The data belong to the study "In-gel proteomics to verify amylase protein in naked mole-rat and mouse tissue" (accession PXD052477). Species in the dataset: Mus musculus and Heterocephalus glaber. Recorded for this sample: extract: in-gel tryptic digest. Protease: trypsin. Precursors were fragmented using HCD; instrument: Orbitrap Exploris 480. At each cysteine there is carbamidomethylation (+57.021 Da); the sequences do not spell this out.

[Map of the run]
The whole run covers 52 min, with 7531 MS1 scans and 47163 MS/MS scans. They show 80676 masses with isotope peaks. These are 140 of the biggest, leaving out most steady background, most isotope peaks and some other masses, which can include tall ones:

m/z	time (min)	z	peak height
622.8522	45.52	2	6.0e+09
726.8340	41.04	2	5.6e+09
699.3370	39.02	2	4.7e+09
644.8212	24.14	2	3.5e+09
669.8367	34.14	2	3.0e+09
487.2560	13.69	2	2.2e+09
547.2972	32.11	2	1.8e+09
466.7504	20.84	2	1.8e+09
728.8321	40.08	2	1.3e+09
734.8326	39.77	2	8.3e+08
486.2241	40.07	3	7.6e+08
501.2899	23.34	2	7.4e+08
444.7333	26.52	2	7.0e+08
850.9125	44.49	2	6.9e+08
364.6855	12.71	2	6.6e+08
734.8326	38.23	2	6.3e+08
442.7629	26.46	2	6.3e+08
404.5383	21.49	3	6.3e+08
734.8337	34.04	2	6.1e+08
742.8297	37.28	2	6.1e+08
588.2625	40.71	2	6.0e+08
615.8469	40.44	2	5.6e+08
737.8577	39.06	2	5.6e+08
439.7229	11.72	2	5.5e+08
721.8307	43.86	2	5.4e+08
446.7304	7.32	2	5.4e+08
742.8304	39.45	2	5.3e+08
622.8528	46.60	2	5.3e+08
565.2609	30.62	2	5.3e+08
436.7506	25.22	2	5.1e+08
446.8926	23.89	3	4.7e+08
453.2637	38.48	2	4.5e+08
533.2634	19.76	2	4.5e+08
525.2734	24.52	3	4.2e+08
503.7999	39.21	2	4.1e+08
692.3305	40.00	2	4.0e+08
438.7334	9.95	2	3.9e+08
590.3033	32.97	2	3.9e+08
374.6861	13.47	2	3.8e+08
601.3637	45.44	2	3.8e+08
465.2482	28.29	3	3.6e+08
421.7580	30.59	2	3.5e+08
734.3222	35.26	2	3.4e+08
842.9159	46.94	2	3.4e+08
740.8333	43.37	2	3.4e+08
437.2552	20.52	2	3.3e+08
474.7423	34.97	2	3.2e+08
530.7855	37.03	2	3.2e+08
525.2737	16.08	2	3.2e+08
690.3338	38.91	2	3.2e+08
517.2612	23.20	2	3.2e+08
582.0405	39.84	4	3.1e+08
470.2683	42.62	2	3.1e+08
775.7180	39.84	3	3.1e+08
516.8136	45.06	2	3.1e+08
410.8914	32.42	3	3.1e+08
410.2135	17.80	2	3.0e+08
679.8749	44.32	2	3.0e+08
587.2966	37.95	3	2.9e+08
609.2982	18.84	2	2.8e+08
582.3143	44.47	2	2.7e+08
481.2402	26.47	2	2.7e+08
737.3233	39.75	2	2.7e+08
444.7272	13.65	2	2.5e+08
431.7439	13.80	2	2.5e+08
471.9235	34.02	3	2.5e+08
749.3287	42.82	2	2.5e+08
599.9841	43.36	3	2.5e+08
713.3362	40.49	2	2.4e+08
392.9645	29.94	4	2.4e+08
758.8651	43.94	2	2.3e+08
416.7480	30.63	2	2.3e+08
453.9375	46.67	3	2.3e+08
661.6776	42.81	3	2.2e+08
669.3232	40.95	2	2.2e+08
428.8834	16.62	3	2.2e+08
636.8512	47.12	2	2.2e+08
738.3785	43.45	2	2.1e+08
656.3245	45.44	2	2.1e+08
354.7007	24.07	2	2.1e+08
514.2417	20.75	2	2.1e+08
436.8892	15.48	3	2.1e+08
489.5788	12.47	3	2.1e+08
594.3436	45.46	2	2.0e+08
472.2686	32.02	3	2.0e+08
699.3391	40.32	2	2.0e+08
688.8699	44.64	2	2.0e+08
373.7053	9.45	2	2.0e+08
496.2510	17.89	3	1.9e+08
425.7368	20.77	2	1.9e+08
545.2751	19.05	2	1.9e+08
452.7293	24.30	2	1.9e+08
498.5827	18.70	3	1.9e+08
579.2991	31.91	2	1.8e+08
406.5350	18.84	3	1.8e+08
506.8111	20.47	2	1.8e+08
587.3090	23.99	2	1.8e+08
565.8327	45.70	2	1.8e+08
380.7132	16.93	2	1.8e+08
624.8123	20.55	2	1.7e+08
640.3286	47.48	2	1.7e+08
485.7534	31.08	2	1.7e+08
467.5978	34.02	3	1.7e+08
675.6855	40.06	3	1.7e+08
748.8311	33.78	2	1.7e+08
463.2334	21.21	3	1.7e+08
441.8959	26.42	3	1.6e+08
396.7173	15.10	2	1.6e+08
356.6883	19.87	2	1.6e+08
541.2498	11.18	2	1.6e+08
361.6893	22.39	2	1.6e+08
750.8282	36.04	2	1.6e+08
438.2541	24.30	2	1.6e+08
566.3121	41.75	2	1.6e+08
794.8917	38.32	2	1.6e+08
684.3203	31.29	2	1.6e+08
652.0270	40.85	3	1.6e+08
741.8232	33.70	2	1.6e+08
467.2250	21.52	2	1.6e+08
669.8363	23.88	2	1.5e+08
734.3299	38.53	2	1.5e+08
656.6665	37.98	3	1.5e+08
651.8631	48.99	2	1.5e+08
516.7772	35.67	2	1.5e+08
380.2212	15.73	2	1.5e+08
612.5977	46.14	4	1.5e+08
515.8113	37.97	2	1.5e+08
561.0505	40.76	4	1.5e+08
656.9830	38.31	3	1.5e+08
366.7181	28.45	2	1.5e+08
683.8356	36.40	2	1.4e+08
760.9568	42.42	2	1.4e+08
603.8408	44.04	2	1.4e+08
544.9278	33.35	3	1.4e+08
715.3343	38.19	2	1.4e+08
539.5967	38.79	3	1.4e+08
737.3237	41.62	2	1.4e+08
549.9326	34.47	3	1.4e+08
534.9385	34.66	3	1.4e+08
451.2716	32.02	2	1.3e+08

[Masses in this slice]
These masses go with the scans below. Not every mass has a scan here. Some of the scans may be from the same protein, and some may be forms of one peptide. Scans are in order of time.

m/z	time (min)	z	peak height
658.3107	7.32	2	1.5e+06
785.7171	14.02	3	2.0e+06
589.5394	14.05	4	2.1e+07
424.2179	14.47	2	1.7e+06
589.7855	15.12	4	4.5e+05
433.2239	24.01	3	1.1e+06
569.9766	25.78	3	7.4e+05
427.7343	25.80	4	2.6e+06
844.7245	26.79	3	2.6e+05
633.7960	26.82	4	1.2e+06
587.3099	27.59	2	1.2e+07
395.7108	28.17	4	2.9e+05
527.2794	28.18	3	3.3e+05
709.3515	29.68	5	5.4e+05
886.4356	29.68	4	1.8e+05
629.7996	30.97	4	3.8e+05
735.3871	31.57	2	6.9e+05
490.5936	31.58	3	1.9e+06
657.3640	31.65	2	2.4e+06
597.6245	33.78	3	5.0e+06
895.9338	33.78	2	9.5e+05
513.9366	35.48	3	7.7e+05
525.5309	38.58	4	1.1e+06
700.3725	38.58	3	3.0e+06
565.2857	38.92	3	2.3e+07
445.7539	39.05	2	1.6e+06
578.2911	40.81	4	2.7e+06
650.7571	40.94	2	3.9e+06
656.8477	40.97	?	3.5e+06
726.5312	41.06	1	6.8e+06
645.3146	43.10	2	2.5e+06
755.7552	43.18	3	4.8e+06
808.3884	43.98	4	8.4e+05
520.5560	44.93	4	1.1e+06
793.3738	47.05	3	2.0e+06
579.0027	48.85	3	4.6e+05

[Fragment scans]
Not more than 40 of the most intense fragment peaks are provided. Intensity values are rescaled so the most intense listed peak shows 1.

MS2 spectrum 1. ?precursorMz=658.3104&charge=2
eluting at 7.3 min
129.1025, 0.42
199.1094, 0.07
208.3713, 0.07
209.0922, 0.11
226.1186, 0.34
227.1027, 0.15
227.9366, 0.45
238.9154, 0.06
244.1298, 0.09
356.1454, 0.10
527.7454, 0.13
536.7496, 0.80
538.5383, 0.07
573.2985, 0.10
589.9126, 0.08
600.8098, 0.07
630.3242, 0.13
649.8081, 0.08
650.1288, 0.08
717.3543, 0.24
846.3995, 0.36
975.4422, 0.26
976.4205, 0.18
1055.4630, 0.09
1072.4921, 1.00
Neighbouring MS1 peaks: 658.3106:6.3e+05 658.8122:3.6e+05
Fragment annotation: 573.2985 (y6); 630.3242 (y7); 717.3543 (y8); 846.3995 (y9); 975.4422 (y10); 1072.4921 (y11); 536.7496 (y11^2+); 244.1298 (b2); 129.1025 (y1-18); 1055.4630 (y11-17); 527.7454 (y11-18^2+); 226.1186 (b2-18); 227.1027 (b2-17); 356.1454 (int(PEE))
Candidate sequences:
#1 DKPEESGPGSGQK - 99%
From: Mitochondrial carrier homolog 2 (Mtch2, G5BPB4, Heterocephalus glaber)

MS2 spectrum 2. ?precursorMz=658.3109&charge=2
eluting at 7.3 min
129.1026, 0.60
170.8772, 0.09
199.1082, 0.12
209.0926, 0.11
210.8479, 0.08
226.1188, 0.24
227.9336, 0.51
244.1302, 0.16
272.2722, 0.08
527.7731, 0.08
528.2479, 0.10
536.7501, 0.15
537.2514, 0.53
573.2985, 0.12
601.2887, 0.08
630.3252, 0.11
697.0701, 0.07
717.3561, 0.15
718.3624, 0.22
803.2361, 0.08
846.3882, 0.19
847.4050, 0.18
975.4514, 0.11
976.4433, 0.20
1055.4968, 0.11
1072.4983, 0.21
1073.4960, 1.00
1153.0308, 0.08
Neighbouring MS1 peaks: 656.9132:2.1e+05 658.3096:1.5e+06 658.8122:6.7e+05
Same precursor as scan 1 and at about the same time. The peaks in common include that scan's b2, y6, y7, y8, y9, y10, y11 and y11^2+.
Fragment annotation: 573.2985 (y6); 630.3252 (y7); 717.3561 (y8); 846.3882 (y9); 975.4514 (y10); 1072.4983 (y11); 536.7501 (y11^2+); 244.1302 (b2); 129.1026 (y1-18); 226.1188 (b2-18)
Candidate sequences:
#1 DKPEESGPGSGQK - 99%
From: Mitochondrial carrier homolog 2 (Mtch2, G5BPB4, Heterocephalus glaber)

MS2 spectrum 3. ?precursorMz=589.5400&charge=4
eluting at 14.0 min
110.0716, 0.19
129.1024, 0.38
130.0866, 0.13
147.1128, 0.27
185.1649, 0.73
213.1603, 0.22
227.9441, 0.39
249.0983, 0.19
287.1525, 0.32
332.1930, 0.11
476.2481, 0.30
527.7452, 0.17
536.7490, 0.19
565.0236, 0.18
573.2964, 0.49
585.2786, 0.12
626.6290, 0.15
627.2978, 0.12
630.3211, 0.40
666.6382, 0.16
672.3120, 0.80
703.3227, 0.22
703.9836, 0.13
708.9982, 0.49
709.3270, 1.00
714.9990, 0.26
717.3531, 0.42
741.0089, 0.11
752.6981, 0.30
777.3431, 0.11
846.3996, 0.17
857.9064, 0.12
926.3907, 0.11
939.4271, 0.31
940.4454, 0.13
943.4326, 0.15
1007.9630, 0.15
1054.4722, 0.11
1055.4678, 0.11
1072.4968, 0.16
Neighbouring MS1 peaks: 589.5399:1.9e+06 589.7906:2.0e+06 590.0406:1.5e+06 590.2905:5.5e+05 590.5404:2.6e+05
Compared with scan 2, this peptide measures about 1039.52 Da heavier. Recurring here: scan 2's y6, y7, y8, y9, y11 and y11^2+.
Fragment annotation: 147.1128 (y1); 332.1930 (y3); 476.2481 (y5); 573.2964 (y6); 287.1525 (y6^2+); 630.3211 (y7); 717.3531 (y8); 846.3996 (y9); 1072.4968 (y11); 536.7490 (y11^2+); 857.9064 (y16^2+); 939.4271 (y17^2+); 626.6290 (y17^3+); 1007.9630 (y18^2+); 672.3120 (y18^3+); 714.9990 (y19^3+); 752.6981 (y20^3+); 213.1603 (b2); 940.4454 (b16^2+); 627.2978 (b16^3+); 129.1024 (y1-18); 130.0866 (y1-17); 1054.4722 (y11-18); 1055.4678 (y11-17); 527.7452 (y11-18^2+); 185.1649 (a2); 585.2786 (precursor-17^4+); 110.0716 (imm H)
Candidate sequences:
#1 VLQHYQDRDKPEESGPGSGQK - 99%
From: Mitochondrial carrier homolog 2 (Mtch2, G5BPB4, Heterocephalus glaber)

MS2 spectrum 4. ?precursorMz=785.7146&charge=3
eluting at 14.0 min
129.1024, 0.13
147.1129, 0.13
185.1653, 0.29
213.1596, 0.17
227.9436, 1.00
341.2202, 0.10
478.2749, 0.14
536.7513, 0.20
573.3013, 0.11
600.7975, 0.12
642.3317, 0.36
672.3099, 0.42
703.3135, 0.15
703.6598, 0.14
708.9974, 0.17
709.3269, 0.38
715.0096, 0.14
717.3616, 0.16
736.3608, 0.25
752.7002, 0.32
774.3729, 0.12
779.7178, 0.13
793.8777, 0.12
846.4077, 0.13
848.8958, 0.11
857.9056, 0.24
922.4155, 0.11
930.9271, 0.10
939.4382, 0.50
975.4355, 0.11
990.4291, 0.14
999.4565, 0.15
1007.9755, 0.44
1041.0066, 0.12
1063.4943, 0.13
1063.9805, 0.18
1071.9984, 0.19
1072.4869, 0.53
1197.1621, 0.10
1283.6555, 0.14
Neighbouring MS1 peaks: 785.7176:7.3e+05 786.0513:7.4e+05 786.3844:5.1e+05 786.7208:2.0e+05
The same neutral mass as scan 3, at another charge and at about the same time. Recurring here: that scan's y9, y11, y11^2+, y16^2+, y17^2+, y18^2+, y18^3+ and y20^3+.
Fragment annotation: 147.1129 (y1); 573.3013 (y6); 717.3616 (y8); 846.4077 (y9); 975.4355 (y10); 1072.4869 (y11); 536.7513 (y11^2+); 600.7975 (y12^2+); 736.3608 (y14^2+); 793.8777 (y15^2+); 857.9056 (y16^2+); 939.4382 (y17^2+); 1007.9755 (y18^2+); 672.3099 (y18^3+); 1071.9984 (y19^2+); 752.7002 (y20^3+); 213.1596 (b2); 341.2202 (b3); 478.2749 (b4); 1283.6555 (b10); 642.3317 (b10^2+); 1041.0066 (b19^2+); 129.1024 (y1-18); 848.8958 (y16-18^2+); 930.9271 (y17-17^2+); 999.4565 (y18-17^2+); 1063.4943 (y19-17^2+); 185.1653 (a2); 779.7178 (precursor-18^3+)
Candidate sequences:
#1 VLQHYQDRDKPEESGPGSGQK - 99%
From: Mitochondrial carrier homolog 2 (Mtch2, G5BPB4, Heterocephalus glaber)

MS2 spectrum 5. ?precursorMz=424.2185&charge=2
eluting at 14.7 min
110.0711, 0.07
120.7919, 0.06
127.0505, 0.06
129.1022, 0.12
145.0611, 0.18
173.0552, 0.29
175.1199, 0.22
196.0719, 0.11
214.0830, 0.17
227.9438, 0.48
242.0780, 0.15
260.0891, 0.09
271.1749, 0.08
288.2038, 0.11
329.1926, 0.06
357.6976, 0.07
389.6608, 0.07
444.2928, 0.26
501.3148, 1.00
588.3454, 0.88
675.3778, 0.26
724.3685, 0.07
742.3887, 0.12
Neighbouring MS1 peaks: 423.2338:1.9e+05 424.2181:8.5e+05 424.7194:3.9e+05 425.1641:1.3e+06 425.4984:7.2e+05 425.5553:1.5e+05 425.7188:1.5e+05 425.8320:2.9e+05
Fragment annotation: 175.1199 (y1); 288.2038 (y2); 444.2928 (y4); 501.3148 (y5); 588.3454 (y6); 675.3778 (y7); 173.0552 (b2); 260.0891 (b3); 271.1749 (y2-17); 329.1926 (y7-18^2+); 357.6976 (y8-18^2+); 242.0780 (b3-18); 145.0611 (a2)
Candidate sequences:
#1 DGSSGGVIR - 99%
From: Proteasome subunit beta (Psmb6, A0AAX6PQ17, Heterocephalus glaber)

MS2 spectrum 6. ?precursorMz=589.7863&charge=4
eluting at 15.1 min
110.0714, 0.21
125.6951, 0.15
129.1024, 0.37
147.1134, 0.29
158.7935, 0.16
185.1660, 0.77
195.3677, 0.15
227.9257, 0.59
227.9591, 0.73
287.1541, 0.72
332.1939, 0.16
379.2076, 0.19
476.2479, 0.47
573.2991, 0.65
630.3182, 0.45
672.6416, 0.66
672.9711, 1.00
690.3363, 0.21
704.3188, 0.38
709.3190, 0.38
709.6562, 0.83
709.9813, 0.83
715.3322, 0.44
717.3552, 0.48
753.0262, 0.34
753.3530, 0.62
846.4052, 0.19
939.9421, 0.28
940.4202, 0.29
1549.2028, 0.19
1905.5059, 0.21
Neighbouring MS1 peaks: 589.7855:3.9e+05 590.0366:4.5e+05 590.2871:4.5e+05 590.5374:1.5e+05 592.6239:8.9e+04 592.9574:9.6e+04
Against scan 3, this peptide measures about 0.99 Da heavier. Recurring here: scan 3's y1, y3, y5, y6, y6^2+, y7, y8 and y9. Moved by the same mass, divided by the ion's charge: that scan's y18^3+ to 672.6416, y19^3+ to 715.3322, y20^3+ to 753.0262.
Fragment annotation: 147.1134 (y1); 332.1939 (y3); 476.2479 (y5); 573.2991 (y6); 287.1541 (y6^2+); 630.3182 (y7); 717.3552 (y8); 846.4052 (y9); 939.9421 (y17^2+); 672.6416 (y18^3+); 715.3322 (y19^3+); 753.0262 (y20^3+); 129.1024 (y1-18); 753.3530 (b6-17); 185.1660 (a2); 379.2076 (int(LQH)); 110.0714 (imm H); 672.9711 (y18^3+ 13C)
Candidate sequences:
#1 VLQHYQ[Deamidated]DRDKPEESGPGSGQK - 65%
#2 VLQ[Deamidated]HYQDRDKPEESGPGSGQK - 20%
From: Mitochondrial carrier homolog 2 (Mtch2, G5BPB4, Heterocephalus glaber)

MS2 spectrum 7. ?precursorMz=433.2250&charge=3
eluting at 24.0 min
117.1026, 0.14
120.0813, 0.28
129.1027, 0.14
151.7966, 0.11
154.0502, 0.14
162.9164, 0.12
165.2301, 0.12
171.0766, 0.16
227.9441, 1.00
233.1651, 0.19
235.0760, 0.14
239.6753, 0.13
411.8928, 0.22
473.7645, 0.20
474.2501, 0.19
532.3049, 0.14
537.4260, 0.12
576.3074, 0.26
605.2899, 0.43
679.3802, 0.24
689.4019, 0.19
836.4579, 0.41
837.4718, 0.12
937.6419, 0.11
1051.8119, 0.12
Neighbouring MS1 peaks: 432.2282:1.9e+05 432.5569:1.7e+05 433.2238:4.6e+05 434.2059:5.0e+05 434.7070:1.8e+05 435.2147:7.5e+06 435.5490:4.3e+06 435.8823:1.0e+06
Fragment annotation: 576.3074 (y5); 689.4019 (y6); 836.4579 (y7); 532.3049 (y9^2+); 235.0760 (b2); 129.1027 (y1-18); 473.7645 (y8-18^2+); 474.2501 (y8-17^2+); 171.0766 (b2-64); 411.8928 (precursor-64^3+); 120.0813 (imm F)
Candidate sequences:
#1 SM[Oxidation]VQFIGRESK - 90%
From: Mitochondrial carrier homolog 2 (Mtch2, G5BPB4, Heterocephalus glaber)

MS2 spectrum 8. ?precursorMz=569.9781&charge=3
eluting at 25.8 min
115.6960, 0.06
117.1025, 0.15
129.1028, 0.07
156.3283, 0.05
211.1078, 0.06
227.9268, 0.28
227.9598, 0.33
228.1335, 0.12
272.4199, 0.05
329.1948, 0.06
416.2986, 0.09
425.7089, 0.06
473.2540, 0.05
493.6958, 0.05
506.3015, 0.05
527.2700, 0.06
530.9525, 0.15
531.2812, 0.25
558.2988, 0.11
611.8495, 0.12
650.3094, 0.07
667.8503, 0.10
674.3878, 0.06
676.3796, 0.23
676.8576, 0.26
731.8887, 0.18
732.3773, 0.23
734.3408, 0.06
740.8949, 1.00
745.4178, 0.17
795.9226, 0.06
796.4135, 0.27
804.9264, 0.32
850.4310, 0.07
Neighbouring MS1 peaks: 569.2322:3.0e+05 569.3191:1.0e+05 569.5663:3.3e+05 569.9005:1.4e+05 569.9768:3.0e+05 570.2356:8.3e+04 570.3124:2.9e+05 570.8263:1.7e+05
Fragment annotation: 416.2986 (y3); 674.3878 (y5); 745.4178 (y6); 611.8495 (y10^2+); 676.3796 (y11^2+); 740.8949 (y12^2+); 804.9264 (y13^2+); 228.1335 (b2); 850.4310 (b7); 425.7089 (b7^2+); 129.1028 (y1-18); 667.8503 (y11-17^2+); 731.8887 (y12-18^2+); 732.3773 (y12-17^2+); 795.9226 (y13-18^2+); 796.4135 (y13-17^2+); 211.1078 (b2-17); 473.2540 (b8-18^2+)
Candidate sequences:
#1 VQEEARHLAEELRK - 99%
From: unspecific monooxygenase (CYP2C9, A0A0P6J0T3, Heterocephalus glaber)

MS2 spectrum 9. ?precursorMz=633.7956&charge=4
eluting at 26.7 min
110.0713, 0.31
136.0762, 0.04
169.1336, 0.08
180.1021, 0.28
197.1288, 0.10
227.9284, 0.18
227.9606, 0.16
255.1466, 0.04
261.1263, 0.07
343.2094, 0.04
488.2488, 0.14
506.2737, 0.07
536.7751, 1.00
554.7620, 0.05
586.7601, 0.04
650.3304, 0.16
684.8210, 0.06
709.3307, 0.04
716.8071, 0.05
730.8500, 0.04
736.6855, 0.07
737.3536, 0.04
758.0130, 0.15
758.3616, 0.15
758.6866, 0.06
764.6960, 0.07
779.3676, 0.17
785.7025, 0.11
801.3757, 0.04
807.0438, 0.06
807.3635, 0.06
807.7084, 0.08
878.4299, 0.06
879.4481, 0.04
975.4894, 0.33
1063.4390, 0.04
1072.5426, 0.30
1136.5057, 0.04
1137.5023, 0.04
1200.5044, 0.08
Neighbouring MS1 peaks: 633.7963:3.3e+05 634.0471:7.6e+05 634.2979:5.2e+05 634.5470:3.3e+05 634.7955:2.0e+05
Fragment annotation: 343.2094 (y3); 506.2737 (y4); 650.3304 (y6); 779.3676 (y7); 878.4299 (y8); 975.4894 (y9); 488.2488 (y9^2+); 1072.5426 (y10); 536.7751 (y10^2+); 758.0130 (y20^3+); 261.1263 (b2); 255.1466 (y2-17); 197.1288 (b2-64); 110.0713 (imm H); 136.0762 (imm Y)
Candidate sequences:
#1 LM[Oxidation]ENM[Oxidation]RNDISSHPPVEGSYAPR - 90%
From: Staphylococcal nuclease domain-containing protein 1 (Snd1, Q78PY7, Mus musculus)

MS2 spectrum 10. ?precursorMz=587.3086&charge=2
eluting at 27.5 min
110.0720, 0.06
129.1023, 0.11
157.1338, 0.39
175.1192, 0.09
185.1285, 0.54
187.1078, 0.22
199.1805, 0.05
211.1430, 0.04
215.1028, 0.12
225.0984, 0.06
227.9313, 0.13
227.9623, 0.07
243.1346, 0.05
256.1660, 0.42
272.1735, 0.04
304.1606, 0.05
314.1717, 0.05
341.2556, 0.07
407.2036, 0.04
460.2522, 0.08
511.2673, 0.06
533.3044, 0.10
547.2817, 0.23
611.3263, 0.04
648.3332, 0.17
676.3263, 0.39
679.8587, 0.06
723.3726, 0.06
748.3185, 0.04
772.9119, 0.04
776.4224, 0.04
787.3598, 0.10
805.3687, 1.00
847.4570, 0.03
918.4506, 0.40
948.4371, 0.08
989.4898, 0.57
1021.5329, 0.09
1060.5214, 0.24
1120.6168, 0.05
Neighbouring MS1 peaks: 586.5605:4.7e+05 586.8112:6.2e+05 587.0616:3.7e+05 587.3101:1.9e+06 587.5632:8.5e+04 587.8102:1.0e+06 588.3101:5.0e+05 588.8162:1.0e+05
Fragment annotation: 175.1192 (y1); 304.1606 (y2); 460.2522 (y4); 547.2817 (y5); 676.3263 (y6); 805.3687 (y7); 918.4506 (y8); 989.4898 (y9); 1060.5214 (y10); 185.1285 (b2); 256.1660 (b3); 787.3598 (y7-18); 157.1338 (a2); 243.1346 (int(IE)); 314.1717 (int(AIE))
Candidate sequences:
#1 LAAIEESGVER - 99%
From: Proteasome subunit beta (Psmb6, A0AAX6PQ17, Heterocephalus glaber)

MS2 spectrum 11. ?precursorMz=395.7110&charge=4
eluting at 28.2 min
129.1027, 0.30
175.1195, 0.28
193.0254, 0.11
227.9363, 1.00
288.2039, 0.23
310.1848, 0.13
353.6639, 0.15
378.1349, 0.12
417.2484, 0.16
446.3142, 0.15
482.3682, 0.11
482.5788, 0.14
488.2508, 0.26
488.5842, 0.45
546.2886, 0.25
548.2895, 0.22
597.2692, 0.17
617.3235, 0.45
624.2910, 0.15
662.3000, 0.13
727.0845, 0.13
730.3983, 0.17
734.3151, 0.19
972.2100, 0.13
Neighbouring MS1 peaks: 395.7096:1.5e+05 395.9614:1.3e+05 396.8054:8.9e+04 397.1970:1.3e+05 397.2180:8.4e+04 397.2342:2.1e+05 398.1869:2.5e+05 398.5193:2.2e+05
Compared with scan 8, this peptide measures about 128.10 Da lighter. Shifted by that mass: that scan's y3 to 288.2039 (y2 here), y5 to 546.2886 (y4 here), y6 to 617.3235 (y5 here).
Fragment annotation: 175.1195 (y1); 288.2039 (y2); 417.2484 (y3); 546.2886 (y4); 617.3235 (y5); 730.3983 (y6)
Candidate sequences:
#1 VQEEARHLAEELR - 98%
From: unspecific monooxygenase (CYP2C9, A0A0P6J0T3, Heterocephalus glaber)

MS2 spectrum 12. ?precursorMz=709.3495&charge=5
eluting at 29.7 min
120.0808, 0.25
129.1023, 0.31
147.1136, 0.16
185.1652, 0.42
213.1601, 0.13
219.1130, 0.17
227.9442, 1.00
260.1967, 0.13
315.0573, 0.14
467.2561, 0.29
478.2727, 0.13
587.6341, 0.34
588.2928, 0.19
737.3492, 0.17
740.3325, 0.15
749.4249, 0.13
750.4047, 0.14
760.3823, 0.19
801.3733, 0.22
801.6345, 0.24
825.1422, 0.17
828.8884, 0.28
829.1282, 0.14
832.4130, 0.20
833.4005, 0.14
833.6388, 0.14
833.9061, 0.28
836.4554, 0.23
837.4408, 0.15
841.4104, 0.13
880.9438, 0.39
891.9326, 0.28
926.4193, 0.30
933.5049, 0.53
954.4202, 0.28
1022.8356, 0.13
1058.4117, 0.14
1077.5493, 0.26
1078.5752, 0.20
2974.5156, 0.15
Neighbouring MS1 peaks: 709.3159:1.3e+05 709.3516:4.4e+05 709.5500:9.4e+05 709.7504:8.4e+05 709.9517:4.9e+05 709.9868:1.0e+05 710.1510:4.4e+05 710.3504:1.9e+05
Relative to scan 3, this peptide measures about 1187.58 Da heavier. Recurring here: that scan's b2 and y1. Shifted by that mass, divided by the ion's charge: that scan's y6^2+ to 880.9438 (y17^2+ here).
Fragment annotation: 147.1136 (y1); 260.1967 (y2); 749.4249 (y6); 836.4554 (y7); 933.5049 (y8); 467.2561 (y8^2+); 1077.5493 (y10); 760.3823 (y14^2+); 832.4130 (y16^2+); 880.9438 (y17^2+); 587.6341 (y17^3+); 213.1601 (b2); 478.2727 (b4); 891.9326 (b15^2+); 129.1023 (y1-18); 185.1652 (a2); 120.0808 (imm F)
Candidate sequences:
#1 VLQHYQDRDKPEESGPGSGQKEGSPSFDQVIK - 90%
From: Mitochondrial carrier homolog 2 (Mtch2, G5BPB4, Heterocephalus glaber)

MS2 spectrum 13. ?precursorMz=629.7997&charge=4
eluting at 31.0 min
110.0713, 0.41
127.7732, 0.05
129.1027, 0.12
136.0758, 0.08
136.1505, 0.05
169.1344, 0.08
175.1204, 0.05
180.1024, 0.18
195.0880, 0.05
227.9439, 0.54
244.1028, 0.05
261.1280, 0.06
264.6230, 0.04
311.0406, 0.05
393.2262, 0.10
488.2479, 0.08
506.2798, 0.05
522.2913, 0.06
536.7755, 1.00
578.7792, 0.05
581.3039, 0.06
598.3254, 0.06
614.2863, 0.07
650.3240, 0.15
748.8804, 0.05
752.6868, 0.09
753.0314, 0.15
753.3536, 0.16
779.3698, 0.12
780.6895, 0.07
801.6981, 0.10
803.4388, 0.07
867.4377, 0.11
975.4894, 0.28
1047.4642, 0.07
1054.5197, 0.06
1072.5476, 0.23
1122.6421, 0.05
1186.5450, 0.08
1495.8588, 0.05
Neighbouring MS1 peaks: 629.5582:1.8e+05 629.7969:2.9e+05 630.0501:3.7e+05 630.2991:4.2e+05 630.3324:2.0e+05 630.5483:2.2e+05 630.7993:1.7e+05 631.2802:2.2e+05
Compared with scan 9, this peptide measures about 15.98 Da lighter. Recurring here: scan 9's b2, y4, y6, y7, y9, y9^2+, y10 and y10^2+. Shifted by that mass, divided by the ion's charge: scan 9's y20^3+ to 752.6868.
Fragment annotation: 175.1204 (y1); 506.2798 (y4); 650.3240 (y6); 779.3698 (y7); 975.4894 (y9); 488.2479 (y9^2+); 1072.5476 (y10); 536.7755 (y10^2+); 748.8804 (y14^2+); 752.6868 (y20^3+); 801.6981 (y21^3+); 261.1280 (b2); 1054.5197 (y10-18); 110.0713 (imm H); 136.0758 (imm Y)
Candidate sequences:
#1 LM[Oxidation]ENMRNDISSHPPVEGSYAPR - 85%
From: Staphylococcal nuclease domain-containing protein 1 (Snd1, Q78PY7, Mus musculus)

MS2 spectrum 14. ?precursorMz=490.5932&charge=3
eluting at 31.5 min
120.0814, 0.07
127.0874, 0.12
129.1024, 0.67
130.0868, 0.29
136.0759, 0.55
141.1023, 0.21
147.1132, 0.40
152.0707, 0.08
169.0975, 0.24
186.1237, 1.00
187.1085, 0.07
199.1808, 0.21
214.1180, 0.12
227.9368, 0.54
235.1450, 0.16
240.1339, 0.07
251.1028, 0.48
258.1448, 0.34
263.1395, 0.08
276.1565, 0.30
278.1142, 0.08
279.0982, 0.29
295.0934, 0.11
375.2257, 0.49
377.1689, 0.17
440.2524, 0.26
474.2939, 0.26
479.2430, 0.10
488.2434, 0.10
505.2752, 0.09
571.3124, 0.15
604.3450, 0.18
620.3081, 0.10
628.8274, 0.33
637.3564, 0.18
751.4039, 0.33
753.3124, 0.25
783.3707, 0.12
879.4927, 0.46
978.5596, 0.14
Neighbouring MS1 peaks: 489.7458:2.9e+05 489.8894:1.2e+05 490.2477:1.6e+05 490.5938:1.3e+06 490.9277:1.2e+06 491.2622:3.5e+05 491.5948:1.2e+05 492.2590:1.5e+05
Fragment annotation: 147.1132 (y1); 276.1565 (y2); 375.2257 (y3); 474.2939 (y4); 637.3564 (y5); 751.4039 (y6); 879.4927 (y7); 440.2524 (y7^2+); 978.5596 (y8); 571.3124 (y9^2+); 628.8274 (y10^2+); 214.1180 (b2); 129.1024 (y1-18); 130.0868 (y1-17); 258.1448 (y2-18); 620.3081 (y10-17^2+); 186.1237 (a2); 235.1450 (int(YV-28)); 251.1028 (int(DY-28)); 263.1395 (int(YV)); 278.1142 (int(NY)); 279.0982 (int(DY)); 505.2752 (int(YVKN)); 136.0759 (imm Y)
Candidate sequences:
#1 NVDYVKNYVVEK - 99%
From: unspecific monooxygenase (CYP2C9, A0A0P6J0T3, Heterocephalus glaber)

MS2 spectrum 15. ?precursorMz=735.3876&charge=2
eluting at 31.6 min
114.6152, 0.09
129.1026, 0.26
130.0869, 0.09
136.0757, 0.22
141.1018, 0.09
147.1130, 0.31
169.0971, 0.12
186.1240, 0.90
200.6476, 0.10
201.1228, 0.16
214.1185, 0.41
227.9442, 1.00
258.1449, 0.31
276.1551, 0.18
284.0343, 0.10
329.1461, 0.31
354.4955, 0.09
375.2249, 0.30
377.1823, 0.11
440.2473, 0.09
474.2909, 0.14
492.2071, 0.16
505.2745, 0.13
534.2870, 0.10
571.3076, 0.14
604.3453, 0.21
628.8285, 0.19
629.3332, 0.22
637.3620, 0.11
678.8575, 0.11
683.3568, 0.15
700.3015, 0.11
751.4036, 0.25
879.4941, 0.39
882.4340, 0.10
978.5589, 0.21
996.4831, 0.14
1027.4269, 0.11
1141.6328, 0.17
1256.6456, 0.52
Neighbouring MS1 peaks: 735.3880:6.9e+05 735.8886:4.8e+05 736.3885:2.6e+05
The same neutral mass as scan 14, at another charge and at about the same time. Shared peaks include scan 14's y4, y5, y6, y7, y7^2+, y8, y9^2+ and y10^2+.
Fragment annotation: 147.1130 (y1); 276.1551 (y2); 375.2249 (y3); 474.2909 (y4); 637.3620 (y5); 751.4036 (y6); 879.4941 (y7); 440.2473 (y7^2+); 978.5589 (y8); 1141.6328 (y9); 571.3076 (y9^2+); 1256.6456 (y10); 628.8285 (y10^2+); 214.1185 (b2); 329.1461 (b3); 492.2071 (b4); 996.4831 (b8); 129.1026 (y1-18); 130.0869 (y1-17); 258.1449 (y2-18); 186.1240 (a2); 377.1823 (int(NYV)); 505.2745 (int(YVKN)); 136.0757 (imm Y); 629.3332 (y10^2+ 13C)
Candidate sequences:
#1 NVDYVKNYVVEK - 99%
From: unspecific monooxygenase (CYP2C9, A0A0P6J0T3, Heterocephalus glaber)

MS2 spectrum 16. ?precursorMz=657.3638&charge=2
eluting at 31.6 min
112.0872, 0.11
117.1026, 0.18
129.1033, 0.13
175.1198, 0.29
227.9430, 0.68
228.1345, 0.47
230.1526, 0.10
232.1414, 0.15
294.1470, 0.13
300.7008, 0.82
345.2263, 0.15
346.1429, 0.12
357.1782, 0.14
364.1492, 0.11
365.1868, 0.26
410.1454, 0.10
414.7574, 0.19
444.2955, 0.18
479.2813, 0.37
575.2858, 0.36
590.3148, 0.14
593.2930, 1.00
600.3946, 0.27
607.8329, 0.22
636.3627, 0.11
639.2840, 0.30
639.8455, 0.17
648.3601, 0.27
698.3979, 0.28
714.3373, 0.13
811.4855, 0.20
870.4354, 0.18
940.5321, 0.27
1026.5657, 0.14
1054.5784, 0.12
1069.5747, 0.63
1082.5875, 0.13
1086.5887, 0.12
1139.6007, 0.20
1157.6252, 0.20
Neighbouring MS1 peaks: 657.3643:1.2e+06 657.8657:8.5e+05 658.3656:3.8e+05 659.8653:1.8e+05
Fragment annotation: 175.1198 (y1); 232.1414 (y2); 345.2263 (y3); 444.2955 (y4); 600.3946 (y5); 300.7008 (y5^2+); 414.7574 (y7^2+); 479.2813 (y8^2+); 1086.5887 (y9); 607.8329 (y10^2+); 228.1345 (b2); 357.1782 (b3); 714.3373 (b6); 870.4354 (b7); 1082.5875 (b9); 1139.6007 (b10); 698.3979 (y6-17); 811.4855 (y7-17); 940.5321 (y8-17); 1069.5747 (y9-17); 648.3601 (precursor-18^2+); 112.0872 (imm R-17)
Candidate sequences:
#1 VQEEIDRVIGR - 99%
From: unspecific monooxygenase (CYP2C9, A0A0P6J0T3, Heterocephalus glaber)

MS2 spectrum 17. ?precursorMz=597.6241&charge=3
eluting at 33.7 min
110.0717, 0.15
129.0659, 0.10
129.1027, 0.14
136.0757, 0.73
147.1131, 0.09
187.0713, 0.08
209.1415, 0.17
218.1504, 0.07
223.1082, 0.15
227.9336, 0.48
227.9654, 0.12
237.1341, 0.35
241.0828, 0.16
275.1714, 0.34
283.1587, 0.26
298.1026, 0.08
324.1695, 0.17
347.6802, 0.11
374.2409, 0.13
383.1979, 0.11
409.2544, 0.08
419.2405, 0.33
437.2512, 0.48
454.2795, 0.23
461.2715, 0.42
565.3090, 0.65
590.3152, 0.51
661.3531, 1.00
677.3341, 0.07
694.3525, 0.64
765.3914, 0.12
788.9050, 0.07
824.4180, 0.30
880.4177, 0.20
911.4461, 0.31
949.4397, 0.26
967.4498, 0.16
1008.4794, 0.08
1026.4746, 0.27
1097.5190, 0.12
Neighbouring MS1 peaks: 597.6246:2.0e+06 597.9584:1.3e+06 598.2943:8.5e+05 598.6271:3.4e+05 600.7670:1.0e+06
Fragment annotation: 147.1131 (y1); 218.1504 (y2); 275.1714 (y3); 374.2409 (y4); 461.2715 (y5); 590.3152 (y6); 661.3531 (y7); 824.4180 (y8); 911.4461 (y9); 1026.4746 (y10); 1097.5190 (y11); 237.1341 (b2); 324.1695 (b3); 437.2512 (b4); 565.3090 (b5); 283.1587 (b5^2+); 694.3525 (b6); 347.6802 (b6^2+); 765.3914 (b7); 383.1979 (b7^2+); 880.4177 (b8); 967.4498 (b9); 129.1027 (y1-18); 419.2405 (b4-18); 949.4397 (b9-18); 209.1415 (a2); 409.2544 (a4); 129.0659 (int(GA)); 187.0713 (int(AD)); 110.0717 (imm H); 136.0757 (imm Y)
Candidate sequences:
#1 HVSIQEADSYAESVGAK - 99%
From: Ras-related protein Rab-21 (Rab21, A0AAX6P765, Heterocephalus glaber)

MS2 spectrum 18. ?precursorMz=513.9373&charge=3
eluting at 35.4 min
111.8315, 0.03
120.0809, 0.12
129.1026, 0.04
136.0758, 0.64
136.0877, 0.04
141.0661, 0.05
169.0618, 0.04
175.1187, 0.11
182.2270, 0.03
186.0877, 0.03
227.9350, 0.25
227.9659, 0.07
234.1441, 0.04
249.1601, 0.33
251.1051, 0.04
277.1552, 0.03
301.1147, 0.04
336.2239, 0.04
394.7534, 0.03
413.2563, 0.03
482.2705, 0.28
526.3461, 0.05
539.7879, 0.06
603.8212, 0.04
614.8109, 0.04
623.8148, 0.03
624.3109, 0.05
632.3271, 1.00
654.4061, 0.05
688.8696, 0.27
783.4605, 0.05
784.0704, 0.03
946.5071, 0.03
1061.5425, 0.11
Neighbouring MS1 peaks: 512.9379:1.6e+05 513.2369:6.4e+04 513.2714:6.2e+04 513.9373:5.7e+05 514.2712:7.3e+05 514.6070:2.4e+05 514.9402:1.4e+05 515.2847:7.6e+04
Fragment annotation: 175.1187 (y1); 336.2239 (y5^2+); 482.2705 (y7^2+); 539.7879 (y8^2+); 603.8212 (y9^2+); 632.3271 (y10^2+); 688.8696 (y11^2+); 277.1552 (b2); 413.2563 (y3-17); 526.3461 (y4-17); 654.4061 (y5-17); 783.4605 (y6-17); 946.5071 (y7-17); 1061.5425 (y8-17); 623.8148 (y10-17^2+); 249.1601 (a2); 186.0877 (int(GQ)); 301.1147 (int(GQD)); 136.0758 (imm Y); 624.3109 (y10-17^2+ 13C)
Candidate sequences:
#1 YLGQDYEQLRVR - 99%
From: Calpain-1 catalytic subunit (CAPN1, A0A0P6JG66, Heterocephalus glaber)

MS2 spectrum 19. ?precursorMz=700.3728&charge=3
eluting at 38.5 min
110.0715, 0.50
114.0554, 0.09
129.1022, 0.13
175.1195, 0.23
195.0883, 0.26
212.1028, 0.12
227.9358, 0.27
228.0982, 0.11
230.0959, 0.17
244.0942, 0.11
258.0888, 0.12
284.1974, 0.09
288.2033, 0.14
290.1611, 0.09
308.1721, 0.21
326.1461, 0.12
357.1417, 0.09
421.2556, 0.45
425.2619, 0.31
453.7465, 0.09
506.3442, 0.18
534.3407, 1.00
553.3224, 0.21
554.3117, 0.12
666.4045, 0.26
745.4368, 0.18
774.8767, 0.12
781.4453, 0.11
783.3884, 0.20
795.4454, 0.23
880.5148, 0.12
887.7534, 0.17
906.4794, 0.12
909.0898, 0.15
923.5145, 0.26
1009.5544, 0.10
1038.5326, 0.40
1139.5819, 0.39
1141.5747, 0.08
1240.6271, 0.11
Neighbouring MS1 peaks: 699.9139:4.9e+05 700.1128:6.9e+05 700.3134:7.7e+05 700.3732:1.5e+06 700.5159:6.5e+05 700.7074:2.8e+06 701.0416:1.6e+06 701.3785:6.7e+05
Fragment annotation: 175.1195 (y1); 288.2033 (y2); 425.2619 (y3); 553.3224 (y4); 666.4045 (y5); 795.4454 (y6); 923.5145 (y7); 1038.5326 (y8); 1139.5819 (y9); 1240.6271 (y10); 783.3884 (y13^2+); 195.0883 (b2); 308.1721 (b3); 421.2556 (b4); 534.3407 (b5); 745.4368 (b7); 906.4794 (y7-17); 453.7465 (y7-17^2+); 774.8767 (y13-17^2+); 290.1611 (b3-18); 506.3442 (a5); 212.1028 (int(PN)); 244.0942 (int(DQ)); 284.1974 (int(GLL)); 326.1461 (int(PNN)); 110.0715 (imm H)
Candidate sequences:
#1 HGLLLPNNTTDQELQHIR - 99%
From: Eukaryotic translation initiation factor 6 (EIF6, G5C6J4, Heterocephalus glaber)

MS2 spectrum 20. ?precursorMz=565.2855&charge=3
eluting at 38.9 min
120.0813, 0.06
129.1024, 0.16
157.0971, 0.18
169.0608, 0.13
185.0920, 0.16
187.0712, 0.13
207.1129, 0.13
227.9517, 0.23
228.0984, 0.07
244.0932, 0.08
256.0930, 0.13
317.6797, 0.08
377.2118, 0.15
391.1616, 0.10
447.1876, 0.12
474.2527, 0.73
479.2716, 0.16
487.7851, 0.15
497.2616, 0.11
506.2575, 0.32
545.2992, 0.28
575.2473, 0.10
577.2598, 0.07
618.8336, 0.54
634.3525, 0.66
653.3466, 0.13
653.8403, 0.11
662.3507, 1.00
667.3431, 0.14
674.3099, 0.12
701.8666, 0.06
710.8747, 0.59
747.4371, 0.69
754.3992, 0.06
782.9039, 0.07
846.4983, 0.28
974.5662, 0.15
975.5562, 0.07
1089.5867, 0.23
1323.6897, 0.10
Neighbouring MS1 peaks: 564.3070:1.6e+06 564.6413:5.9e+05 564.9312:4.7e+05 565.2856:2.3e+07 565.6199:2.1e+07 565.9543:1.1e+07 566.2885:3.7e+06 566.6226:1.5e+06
Fragment annotation: 377.2118 (y3); 506.2575 (y4); 634.3525 (y5); 317.6797 (y5^2+); 747.4371 (y6); 846.4983 (y7); 974.5662 (y8); 487.7851 (y8^2+); 1089.5867 (y9); 545.2992 (y9^2+); 618.8336 (y10^2+); 1323.6897 (y11); 662.3507 (y11^2+); 710.8747 (y12^2+); 474.2527 (y12^3+); 754.3992 (y13^2+); 782.9039 (y14^2+); 187.0712 (b2); 479.2716 (y8-17^2+); 653.3466 (y11-18^2+); 653.8403 (y11-17^2+); 701.8666 (y12-18^2+); 169.0608 (b2-18); 256.0930 (b3-18); 157.0971 (int(SP-28)); 185.0920 (int(SP)); 244.0932 (int(DQ)); 391.1616 (int(FDQ)); 447.1876 (int(PSFD)); 575.2473 (int(PSFDQ)); 120.0813 (imm F)
Candidate sequences:
#1 EGSPSFDQVIKETTR - 99%
From: Mitochondrial carrier homolog 2 (Mtch2, G5BPB4, Heterocephalus glaber)

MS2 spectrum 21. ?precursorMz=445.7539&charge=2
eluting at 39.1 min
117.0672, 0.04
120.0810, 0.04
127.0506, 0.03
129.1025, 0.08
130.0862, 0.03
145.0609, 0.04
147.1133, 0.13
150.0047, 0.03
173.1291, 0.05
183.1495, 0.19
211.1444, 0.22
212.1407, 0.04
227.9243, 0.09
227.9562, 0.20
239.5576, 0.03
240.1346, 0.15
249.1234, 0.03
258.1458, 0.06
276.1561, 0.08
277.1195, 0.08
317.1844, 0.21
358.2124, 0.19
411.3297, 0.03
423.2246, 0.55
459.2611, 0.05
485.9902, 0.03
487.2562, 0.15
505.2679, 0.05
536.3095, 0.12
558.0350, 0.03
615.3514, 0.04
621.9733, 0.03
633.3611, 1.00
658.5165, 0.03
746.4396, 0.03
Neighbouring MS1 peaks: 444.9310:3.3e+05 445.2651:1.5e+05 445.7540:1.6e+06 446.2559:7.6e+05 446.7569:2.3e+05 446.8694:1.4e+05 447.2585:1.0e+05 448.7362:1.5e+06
Fragment annotation: 147.1133 (y1); 276.1561 (y2); 423.2246 (y3); 536.3095 (y4); 633.3611 (y5); 317.1844 (y5^2+); 746.4396 (y6); 145.0609 (b2); 258.1458 (b3); 615.3514 (b6); 129.1025 (y1-18); 130.0862 (y1-17); 127.0506 (b2-18); 240.1346 (b3-18); 117.0672 (a2); 183.1495 (int(IP-28)); 211.1444 (int(IP)); 249.1234 (int(FE-28)); 277.1195 (int(FE)); 358.2124 (int(PIF)); 487.2562 (int(PIFE)); 120.0810 (imm F)
Candidate sequences:
#1 GSIPIFEK - 99%
From: unspecific monooxygenase (CYP2C9, A0A0P6J0T3, Heterocephalus glaber)

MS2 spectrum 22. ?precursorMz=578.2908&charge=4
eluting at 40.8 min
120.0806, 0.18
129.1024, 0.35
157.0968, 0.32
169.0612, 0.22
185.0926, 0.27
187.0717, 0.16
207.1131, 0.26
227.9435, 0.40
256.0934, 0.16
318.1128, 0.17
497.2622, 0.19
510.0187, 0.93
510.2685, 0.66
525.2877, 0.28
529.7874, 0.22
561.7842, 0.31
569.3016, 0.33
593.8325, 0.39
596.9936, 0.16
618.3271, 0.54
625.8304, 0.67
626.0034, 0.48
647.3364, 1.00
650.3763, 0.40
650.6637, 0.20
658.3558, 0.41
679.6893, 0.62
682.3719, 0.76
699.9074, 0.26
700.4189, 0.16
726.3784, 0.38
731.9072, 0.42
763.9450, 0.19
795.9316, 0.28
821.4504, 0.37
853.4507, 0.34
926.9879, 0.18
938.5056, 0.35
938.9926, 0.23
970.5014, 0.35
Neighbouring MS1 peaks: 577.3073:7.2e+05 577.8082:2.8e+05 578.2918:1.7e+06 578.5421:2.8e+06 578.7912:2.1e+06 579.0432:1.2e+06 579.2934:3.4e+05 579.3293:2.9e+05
Compared with scan 20, the neutral mass is about 616.30 Da heavier. Recurring here: that scan's b2. Shifted by that mass, divided by the ion's charge: scan 20's y5^2+ to 625.8304 (y10^2+ here), y8^2+ to 795.9316 (y13^2+ here), y9^2+ to 853.4507 (y14^2+ here), y10^2+ to 926.9879 (y15^2+ here), y11^2+ to 970.5014 (y16^2+ here).
Fragment annotation: 497.2622 (y8^2+); 561.7842 (y9^2+); 625.8304 (y10^2+); 682.3719 (y11^2+); 731.9072 (y12^2+); 795.9316 (y13^2+); 853.4507 (y14^2+); 569.3016 (y14^3+); 926.9879 (y15^2+); 618.3271 (y15^3+); 970.5014 (y16^2+); 647.3364 (y16^3+); 679.6893 (y17^3+); 510.0187 (y17^4+); 187.0717 (b2); 529.7874 (y9-64^2+); 593.8325 (y10-64^2+); 650.3763 (y11-64^2+); 699.9074 (y12-64^2+); 821.4504 (y14-64^2+); 938.5056 (y16-64^2+); 169.0612 (b2-18); 256.0934 (b3-18); 157.0968 (int(SP-28)); 185.0926 (int(SP)); 120.0806 (imm F); 510.2685 (y17^4+ 13C)
Candidate sequences:
#1 EGSPSFDQVIKETTREM[Oxidation]IAR - 99%
From: Mitochondrial carrier homolog 2 (Mtch2, G5BPB4, Heterocephalus glaber)

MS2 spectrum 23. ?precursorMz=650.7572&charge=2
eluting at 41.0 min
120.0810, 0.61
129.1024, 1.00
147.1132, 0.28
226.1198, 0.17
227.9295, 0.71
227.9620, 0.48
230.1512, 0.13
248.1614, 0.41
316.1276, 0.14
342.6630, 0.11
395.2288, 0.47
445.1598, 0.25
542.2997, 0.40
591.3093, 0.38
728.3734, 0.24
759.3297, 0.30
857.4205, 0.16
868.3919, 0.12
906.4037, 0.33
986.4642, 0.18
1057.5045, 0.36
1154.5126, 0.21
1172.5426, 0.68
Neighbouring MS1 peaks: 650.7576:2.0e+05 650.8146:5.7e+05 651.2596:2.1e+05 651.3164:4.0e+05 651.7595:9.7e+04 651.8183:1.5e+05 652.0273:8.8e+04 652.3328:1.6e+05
Fragment annotation: no assignments
Candidate sequences: no confident match

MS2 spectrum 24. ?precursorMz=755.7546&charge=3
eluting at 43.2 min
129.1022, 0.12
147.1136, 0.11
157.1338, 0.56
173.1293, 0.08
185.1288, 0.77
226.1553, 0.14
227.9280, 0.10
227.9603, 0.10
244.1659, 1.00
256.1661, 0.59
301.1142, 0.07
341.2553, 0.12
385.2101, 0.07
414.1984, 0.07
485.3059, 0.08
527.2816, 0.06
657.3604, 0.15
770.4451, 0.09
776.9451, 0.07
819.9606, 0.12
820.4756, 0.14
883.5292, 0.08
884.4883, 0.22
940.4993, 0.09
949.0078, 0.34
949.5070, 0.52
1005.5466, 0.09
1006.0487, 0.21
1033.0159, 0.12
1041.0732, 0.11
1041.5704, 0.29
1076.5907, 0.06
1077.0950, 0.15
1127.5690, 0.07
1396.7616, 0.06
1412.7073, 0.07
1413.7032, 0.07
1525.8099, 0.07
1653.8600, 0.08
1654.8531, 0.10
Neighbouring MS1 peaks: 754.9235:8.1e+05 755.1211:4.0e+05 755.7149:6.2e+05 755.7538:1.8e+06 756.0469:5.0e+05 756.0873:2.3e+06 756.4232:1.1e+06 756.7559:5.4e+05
Fragment annotation: 147.1136 (y1); 244.1659 (y2); 485.3059 (y4); 657.3604 (y6); 770.4451 (y7); 883.5292 (y8); 819.9606 (y15^2+); 884.4883 (y16^2+); 949.0078 (y17^2+); 1005.5466 (y18^2+); 1041.0732 (y19^2+); 1076.5907 (y20^2+); 185.1288 (b2); 256.1661 (b3); 129.1022 (y1-18); 226.1553 (y2-18); 940.4993 (y17-17^2+); 157.1338 (a2); 301.1142 (int(GDQ)); 385.2101 (int(AAIE)); 414.1984 (int(LGDQ)); 949.5070 (y17^2+ 13C); 1006.0487 (y18^2+ 13C); 1077.0950 (y20^2+ 13C)
Candidate sequences:
#1 LAAIEESGVERQVLLGDQIPK - 99%
From: Proteasome subunit beta (Psmb6, A0AAX6PQ17, Heterocephalus glaber)

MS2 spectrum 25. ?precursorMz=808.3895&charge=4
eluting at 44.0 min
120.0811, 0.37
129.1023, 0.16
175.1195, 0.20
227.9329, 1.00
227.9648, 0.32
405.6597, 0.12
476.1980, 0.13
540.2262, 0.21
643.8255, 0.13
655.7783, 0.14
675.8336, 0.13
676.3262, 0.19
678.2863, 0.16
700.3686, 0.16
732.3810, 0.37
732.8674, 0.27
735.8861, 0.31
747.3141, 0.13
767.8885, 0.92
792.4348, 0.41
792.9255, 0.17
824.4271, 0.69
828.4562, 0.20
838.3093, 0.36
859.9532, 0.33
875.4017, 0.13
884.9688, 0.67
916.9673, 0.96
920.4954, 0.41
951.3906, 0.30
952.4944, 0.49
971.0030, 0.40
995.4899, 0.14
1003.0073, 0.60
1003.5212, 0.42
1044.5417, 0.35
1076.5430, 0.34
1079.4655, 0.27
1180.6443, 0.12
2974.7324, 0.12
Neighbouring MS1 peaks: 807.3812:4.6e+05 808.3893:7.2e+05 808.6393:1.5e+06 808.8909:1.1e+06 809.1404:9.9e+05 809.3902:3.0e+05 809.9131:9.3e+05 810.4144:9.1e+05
Fragment annotation: 175.1195 (y1); 1003.5212 (y10); 675.8336 (y13^2+); 732.3810 (y14^2+); 767.8885 (y15^2+); 824.4271 (y16^2+); 859.9532 (y17^2+); 916.9673 (y18^2+); 952.4944 (y19^2+); 1003.0073 (y20^2+); 1076.5430 (y21^2+); 678.2863 (b6); 838.3093 (b7); 951.3906 (b8); 476.1980 (b8^2+); 1079.4655 (b9); 540.2262 (b9^2+); 643.8255 (y13-64^2+); 700.3686 (y14-64^2+); 735.8861 (y15-64^2+); 792.4348 (y16-64^2+); 884.9688 (y18-64^2+); 920.4954 (y19-64^2+); 1044.5417 (y21-64^2+); 655.7783 (b11-17^2+); 875.4017 (b16-18^2+); 120.0811 (imm F)
Candidate sequences:
#1 GM[Oxidation]TKDECLQFTANALALAM[Oxidation]ERDGSSGGVIR - 90%
From: Proteasome subunit beta (Psmb6, A0AAX6PQ17, Heterocephalus glaber)

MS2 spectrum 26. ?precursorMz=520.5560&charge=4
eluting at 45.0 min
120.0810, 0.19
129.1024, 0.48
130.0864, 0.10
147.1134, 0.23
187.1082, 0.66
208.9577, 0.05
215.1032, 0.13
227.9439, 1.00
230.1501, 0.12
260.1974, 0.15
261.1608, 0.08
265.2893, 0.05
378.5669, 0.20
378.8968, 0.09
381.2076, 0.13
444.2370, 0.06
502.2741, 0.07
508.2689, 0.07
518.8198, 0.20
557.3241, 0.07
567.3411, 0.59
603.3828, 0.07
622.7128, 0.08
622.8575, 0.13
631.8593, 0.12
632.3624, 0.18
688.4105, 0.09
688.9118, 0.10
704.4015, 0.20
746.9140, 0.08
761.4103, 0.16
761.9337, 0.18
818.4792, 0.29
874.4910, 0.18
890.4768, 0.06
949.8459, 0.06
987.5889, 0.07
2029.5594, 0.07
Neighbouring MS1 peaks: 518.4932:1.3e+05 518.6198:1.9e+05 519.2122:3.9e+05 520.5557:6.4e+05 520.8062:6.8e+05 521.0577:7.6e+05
Fragment annotation: 147.1134 (y1); 260.1974 (y2); 518.8198 (y9^2+); 567.3411 (y10^2+); 378.5669 (y10^3+); 631.8593 (y11^2+); 688.4105 (y12^2+); 761.9337 (y13^2+); 818.4792 (y14^2+); 215.1032 (b2); 444.2370 (b4); 557.3241 (b5); 704.4015 (b6); 508.2689 (b13^3+); 129.1024 (y1-18); 130.0864 (y1-17); 622.8575 (y11-18^2+); 187.1082 (a2); 230.1501 (int(TK)); 261.1608 (int(LF)); 120.0810 (imm F); 632.3624 (y11^2+ 13C); 688.9118 (y12^2+ 13C)
Candidate sequences:
#1 DVTKLFLEPHRADIALLK - 99%
From: Plasminogen (Plg, A0AAX6QAX5, Heterocephalus glaber)

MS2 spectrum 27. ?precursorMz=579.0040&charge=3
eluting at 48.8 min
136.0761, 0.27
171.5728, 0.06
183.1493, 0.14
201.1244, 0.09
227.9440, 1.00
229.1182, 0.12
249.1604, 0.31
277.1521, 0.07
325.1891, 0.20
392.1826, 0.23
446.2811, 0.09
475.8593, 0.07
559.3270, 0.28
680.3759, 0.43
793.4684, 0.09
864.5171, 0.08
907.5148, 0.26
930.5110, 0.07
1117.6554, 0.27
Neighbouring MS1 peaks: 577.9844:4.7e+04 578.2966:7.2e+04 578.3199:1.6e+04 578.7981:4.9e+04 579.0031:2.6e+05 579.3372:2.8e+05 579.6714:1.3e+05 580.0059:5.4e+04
Fragment annotation: 446.2811 (y4); 680.3759 (y6); 793.4684 (y7); 907.5148 (y8); 1117.6554 (y10); 559.3270 (y10^2+); 277.1521 (b2); 392.1826 (b3); 249.1604 (a2); 201.1244 (int(VT)); 229.1182 (int(ID)); 325.1891 (int(PIN)); 136.0761 (imm Y)
Candidate sequences:
#1 YIDLIPINLPHAVTR - 99%
From: unspecific monooxygenase (CYP2C9, A0A0P6J0T3, Heterocephalus glaber)

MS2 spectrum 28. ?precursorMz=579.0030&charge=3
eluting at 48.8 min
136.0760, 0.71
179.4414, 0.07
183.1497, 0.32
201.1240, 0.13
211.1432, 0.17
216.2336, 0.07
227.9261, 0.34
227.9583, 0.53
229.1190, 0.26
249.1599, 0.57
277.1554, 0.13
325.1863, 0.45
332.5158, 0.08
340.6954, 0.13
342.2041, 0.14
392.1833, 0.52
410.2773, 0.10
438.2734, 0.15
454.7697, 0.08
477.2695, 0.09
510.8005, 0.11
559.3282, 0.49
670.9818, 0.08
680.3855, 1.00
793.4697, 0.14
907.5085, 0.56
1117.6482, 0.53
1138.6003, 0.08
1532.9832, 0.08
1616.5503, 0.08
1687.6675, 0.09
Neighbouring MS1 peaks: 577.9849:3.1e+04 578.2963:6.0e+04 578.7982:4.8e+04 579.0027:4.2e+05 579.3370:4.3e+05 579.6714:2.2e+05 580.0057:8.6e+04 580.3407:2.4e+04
The same precursor as scan 27 and at about the same time. Shared peaks include that scan's b2, b3, y6, y7, y8, y10 and y10^2+.
Fragment annotation: 680.3855 (y6); 340.6954 (y6^2+); 793.4697 (y7); 907.5085 (y8); 510.8005 (y9^2+); 1117.6482 (y10); 559.3282 (y10^2+); 277.1554 (b2); 392.1833 (b3); 249.1599 (a2); 183.1497 (int(IP-28)); 201.1240 (int(VT)); 211.1432 (int(IP)); 229.1190 (int(ID)); 325.1863 (int(PIN)); 342.2041 (int(IDL)); 438.2734 (int(IPIN)); 136.0760 (imm Y)
Candidate sequences:
#1 YIDLIPINLPHAVTR - 99%
From: unspecific monooxygenase (CYP2C9, A0A0P6J0T3, Heterocephalus glaber)

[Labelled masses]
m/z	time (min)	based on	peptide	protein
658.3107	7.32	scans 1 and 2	DKPEESGPGSGQK	Mtch2
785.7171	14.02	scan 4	VLQHYQDRDKPEESGPGSGQK	Mtch2
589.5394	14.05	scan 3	VLQHYQDRDKPEESGPGSGQK	Mtch2
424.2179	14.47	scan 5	DGSSGGVIR	Psmb6
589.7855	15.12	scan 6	VLQHYQ[Deamidated]DRDKPEESGPGSGQK (site uncertain)	Mtch2
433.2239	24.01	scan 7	SM[Oxidation]VQFIGRESK	Mtch2
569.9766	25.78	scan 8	VQEEARHLAEELRK	CYP2C9
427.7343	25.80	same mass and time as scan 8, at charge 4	VQEEARHLAEELRK	CYP2C9
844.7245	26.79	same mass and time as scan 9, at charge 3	LM[Oxidation]ENM[Oxidation]RNDISSHPPVEGSYAPR	Snd1
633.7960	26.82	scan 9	LM[Oxidation]ENM[Oxidation]RNDISSHPPVEGSYAPR	Snd1
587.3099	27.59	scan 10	LAAIEESGVER	Psmb6
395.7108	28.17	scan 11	VQEEARHLAEELR	CYP2C9
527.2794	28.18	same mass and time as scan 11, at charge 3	VQEEARHLAEELR	CYP2C9
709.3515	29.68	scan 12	VLQHYQDRDKPEESGPGSGQKEGSPSFDQVIK	Mtch2
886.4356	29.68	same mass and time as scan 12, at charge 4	VLQHYQDRDKPEESGPGSGQKEGSPSFDQVIK	Mtch2
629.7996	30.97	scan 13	LM[Oxidation]ENMRNDISSHPPVEGSYAPR	Snd1
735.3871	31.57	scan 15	NVDYVKNYVVEK	CYP2C9
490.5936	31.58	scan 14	NVDYVKNYVVEK	CYP2C9
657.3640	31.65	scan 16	VQEEIDRVIGR	CYP2C9
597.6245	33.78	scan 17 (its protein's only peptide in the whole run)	HVSIQEADSYAESVGAK	Rab21 (rests on one peptide)
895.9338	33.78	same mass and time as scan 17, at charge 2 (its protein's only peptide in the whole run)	HVSIQEADSYAESVGAK	Rab21 (rests on one peptide)
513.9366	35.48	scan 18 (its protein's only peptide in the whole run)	YLGQDYEQLRVR	CAPN1 (rests on one peptide)
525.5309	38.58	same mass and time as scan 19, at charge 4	HGLLLPNNTTDQELQHIR	EIF6
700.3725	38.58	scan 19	HGLLLPNNTTDQELQHIR	EIF6
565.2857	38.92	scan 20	EGSPSFDQVIKETTR	Mtch2
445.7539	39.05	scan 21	GSIPIFEK	CYP2C9
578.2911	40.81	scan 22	EGSPSFDQVIKETTREM[Oxidation]IAR	Mtch2
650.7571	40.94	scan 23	unknown	-
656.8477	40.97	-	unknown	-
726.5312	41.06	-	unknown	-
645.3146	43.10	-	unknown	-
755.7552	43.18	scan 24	LAAIEESGVERQVLLGDQIPK	Psmb6
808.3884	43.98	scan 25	GM[Oxidation]TKDECLQFTANALALAM[Oxidation]ERDGSSGGVIR	Psmb6
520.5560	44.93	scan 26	DVTKLFLEPHRADIALLK	Plg
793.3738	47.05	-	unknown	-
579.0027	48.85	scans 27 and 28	YIDLIPINLPHAVTR	CYP2C9

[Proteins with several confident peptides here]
- Scans 1, 2, 3, 4, 6, 7, 12, 20 and 22: 6 peptides of Mitochondrial carrier homolog 2 (Mtch2, G5BPB4, Heterocephalus glaber). These scans cover residues 91-131 and 148-158 of its 303 residues.
- Scans 5, 10, 24 and 25: 4 peptides of Proteasome subunit beta (Psmb6, A0AAX6PQ17, Heterocephalus glaber). These scans cover residues 180-230 of its 239 residues.
- Scans 8, 11, 14, 15, 16, 21, 27 and 28: 6 peptides of unspecific monooxygenase (CYP2C9, A0A0P6J0T3, Heterocephalus glaber). These scans cover residues 98-105, 145-158, 236-247, 323-333 and 358-372 of its 490 residues.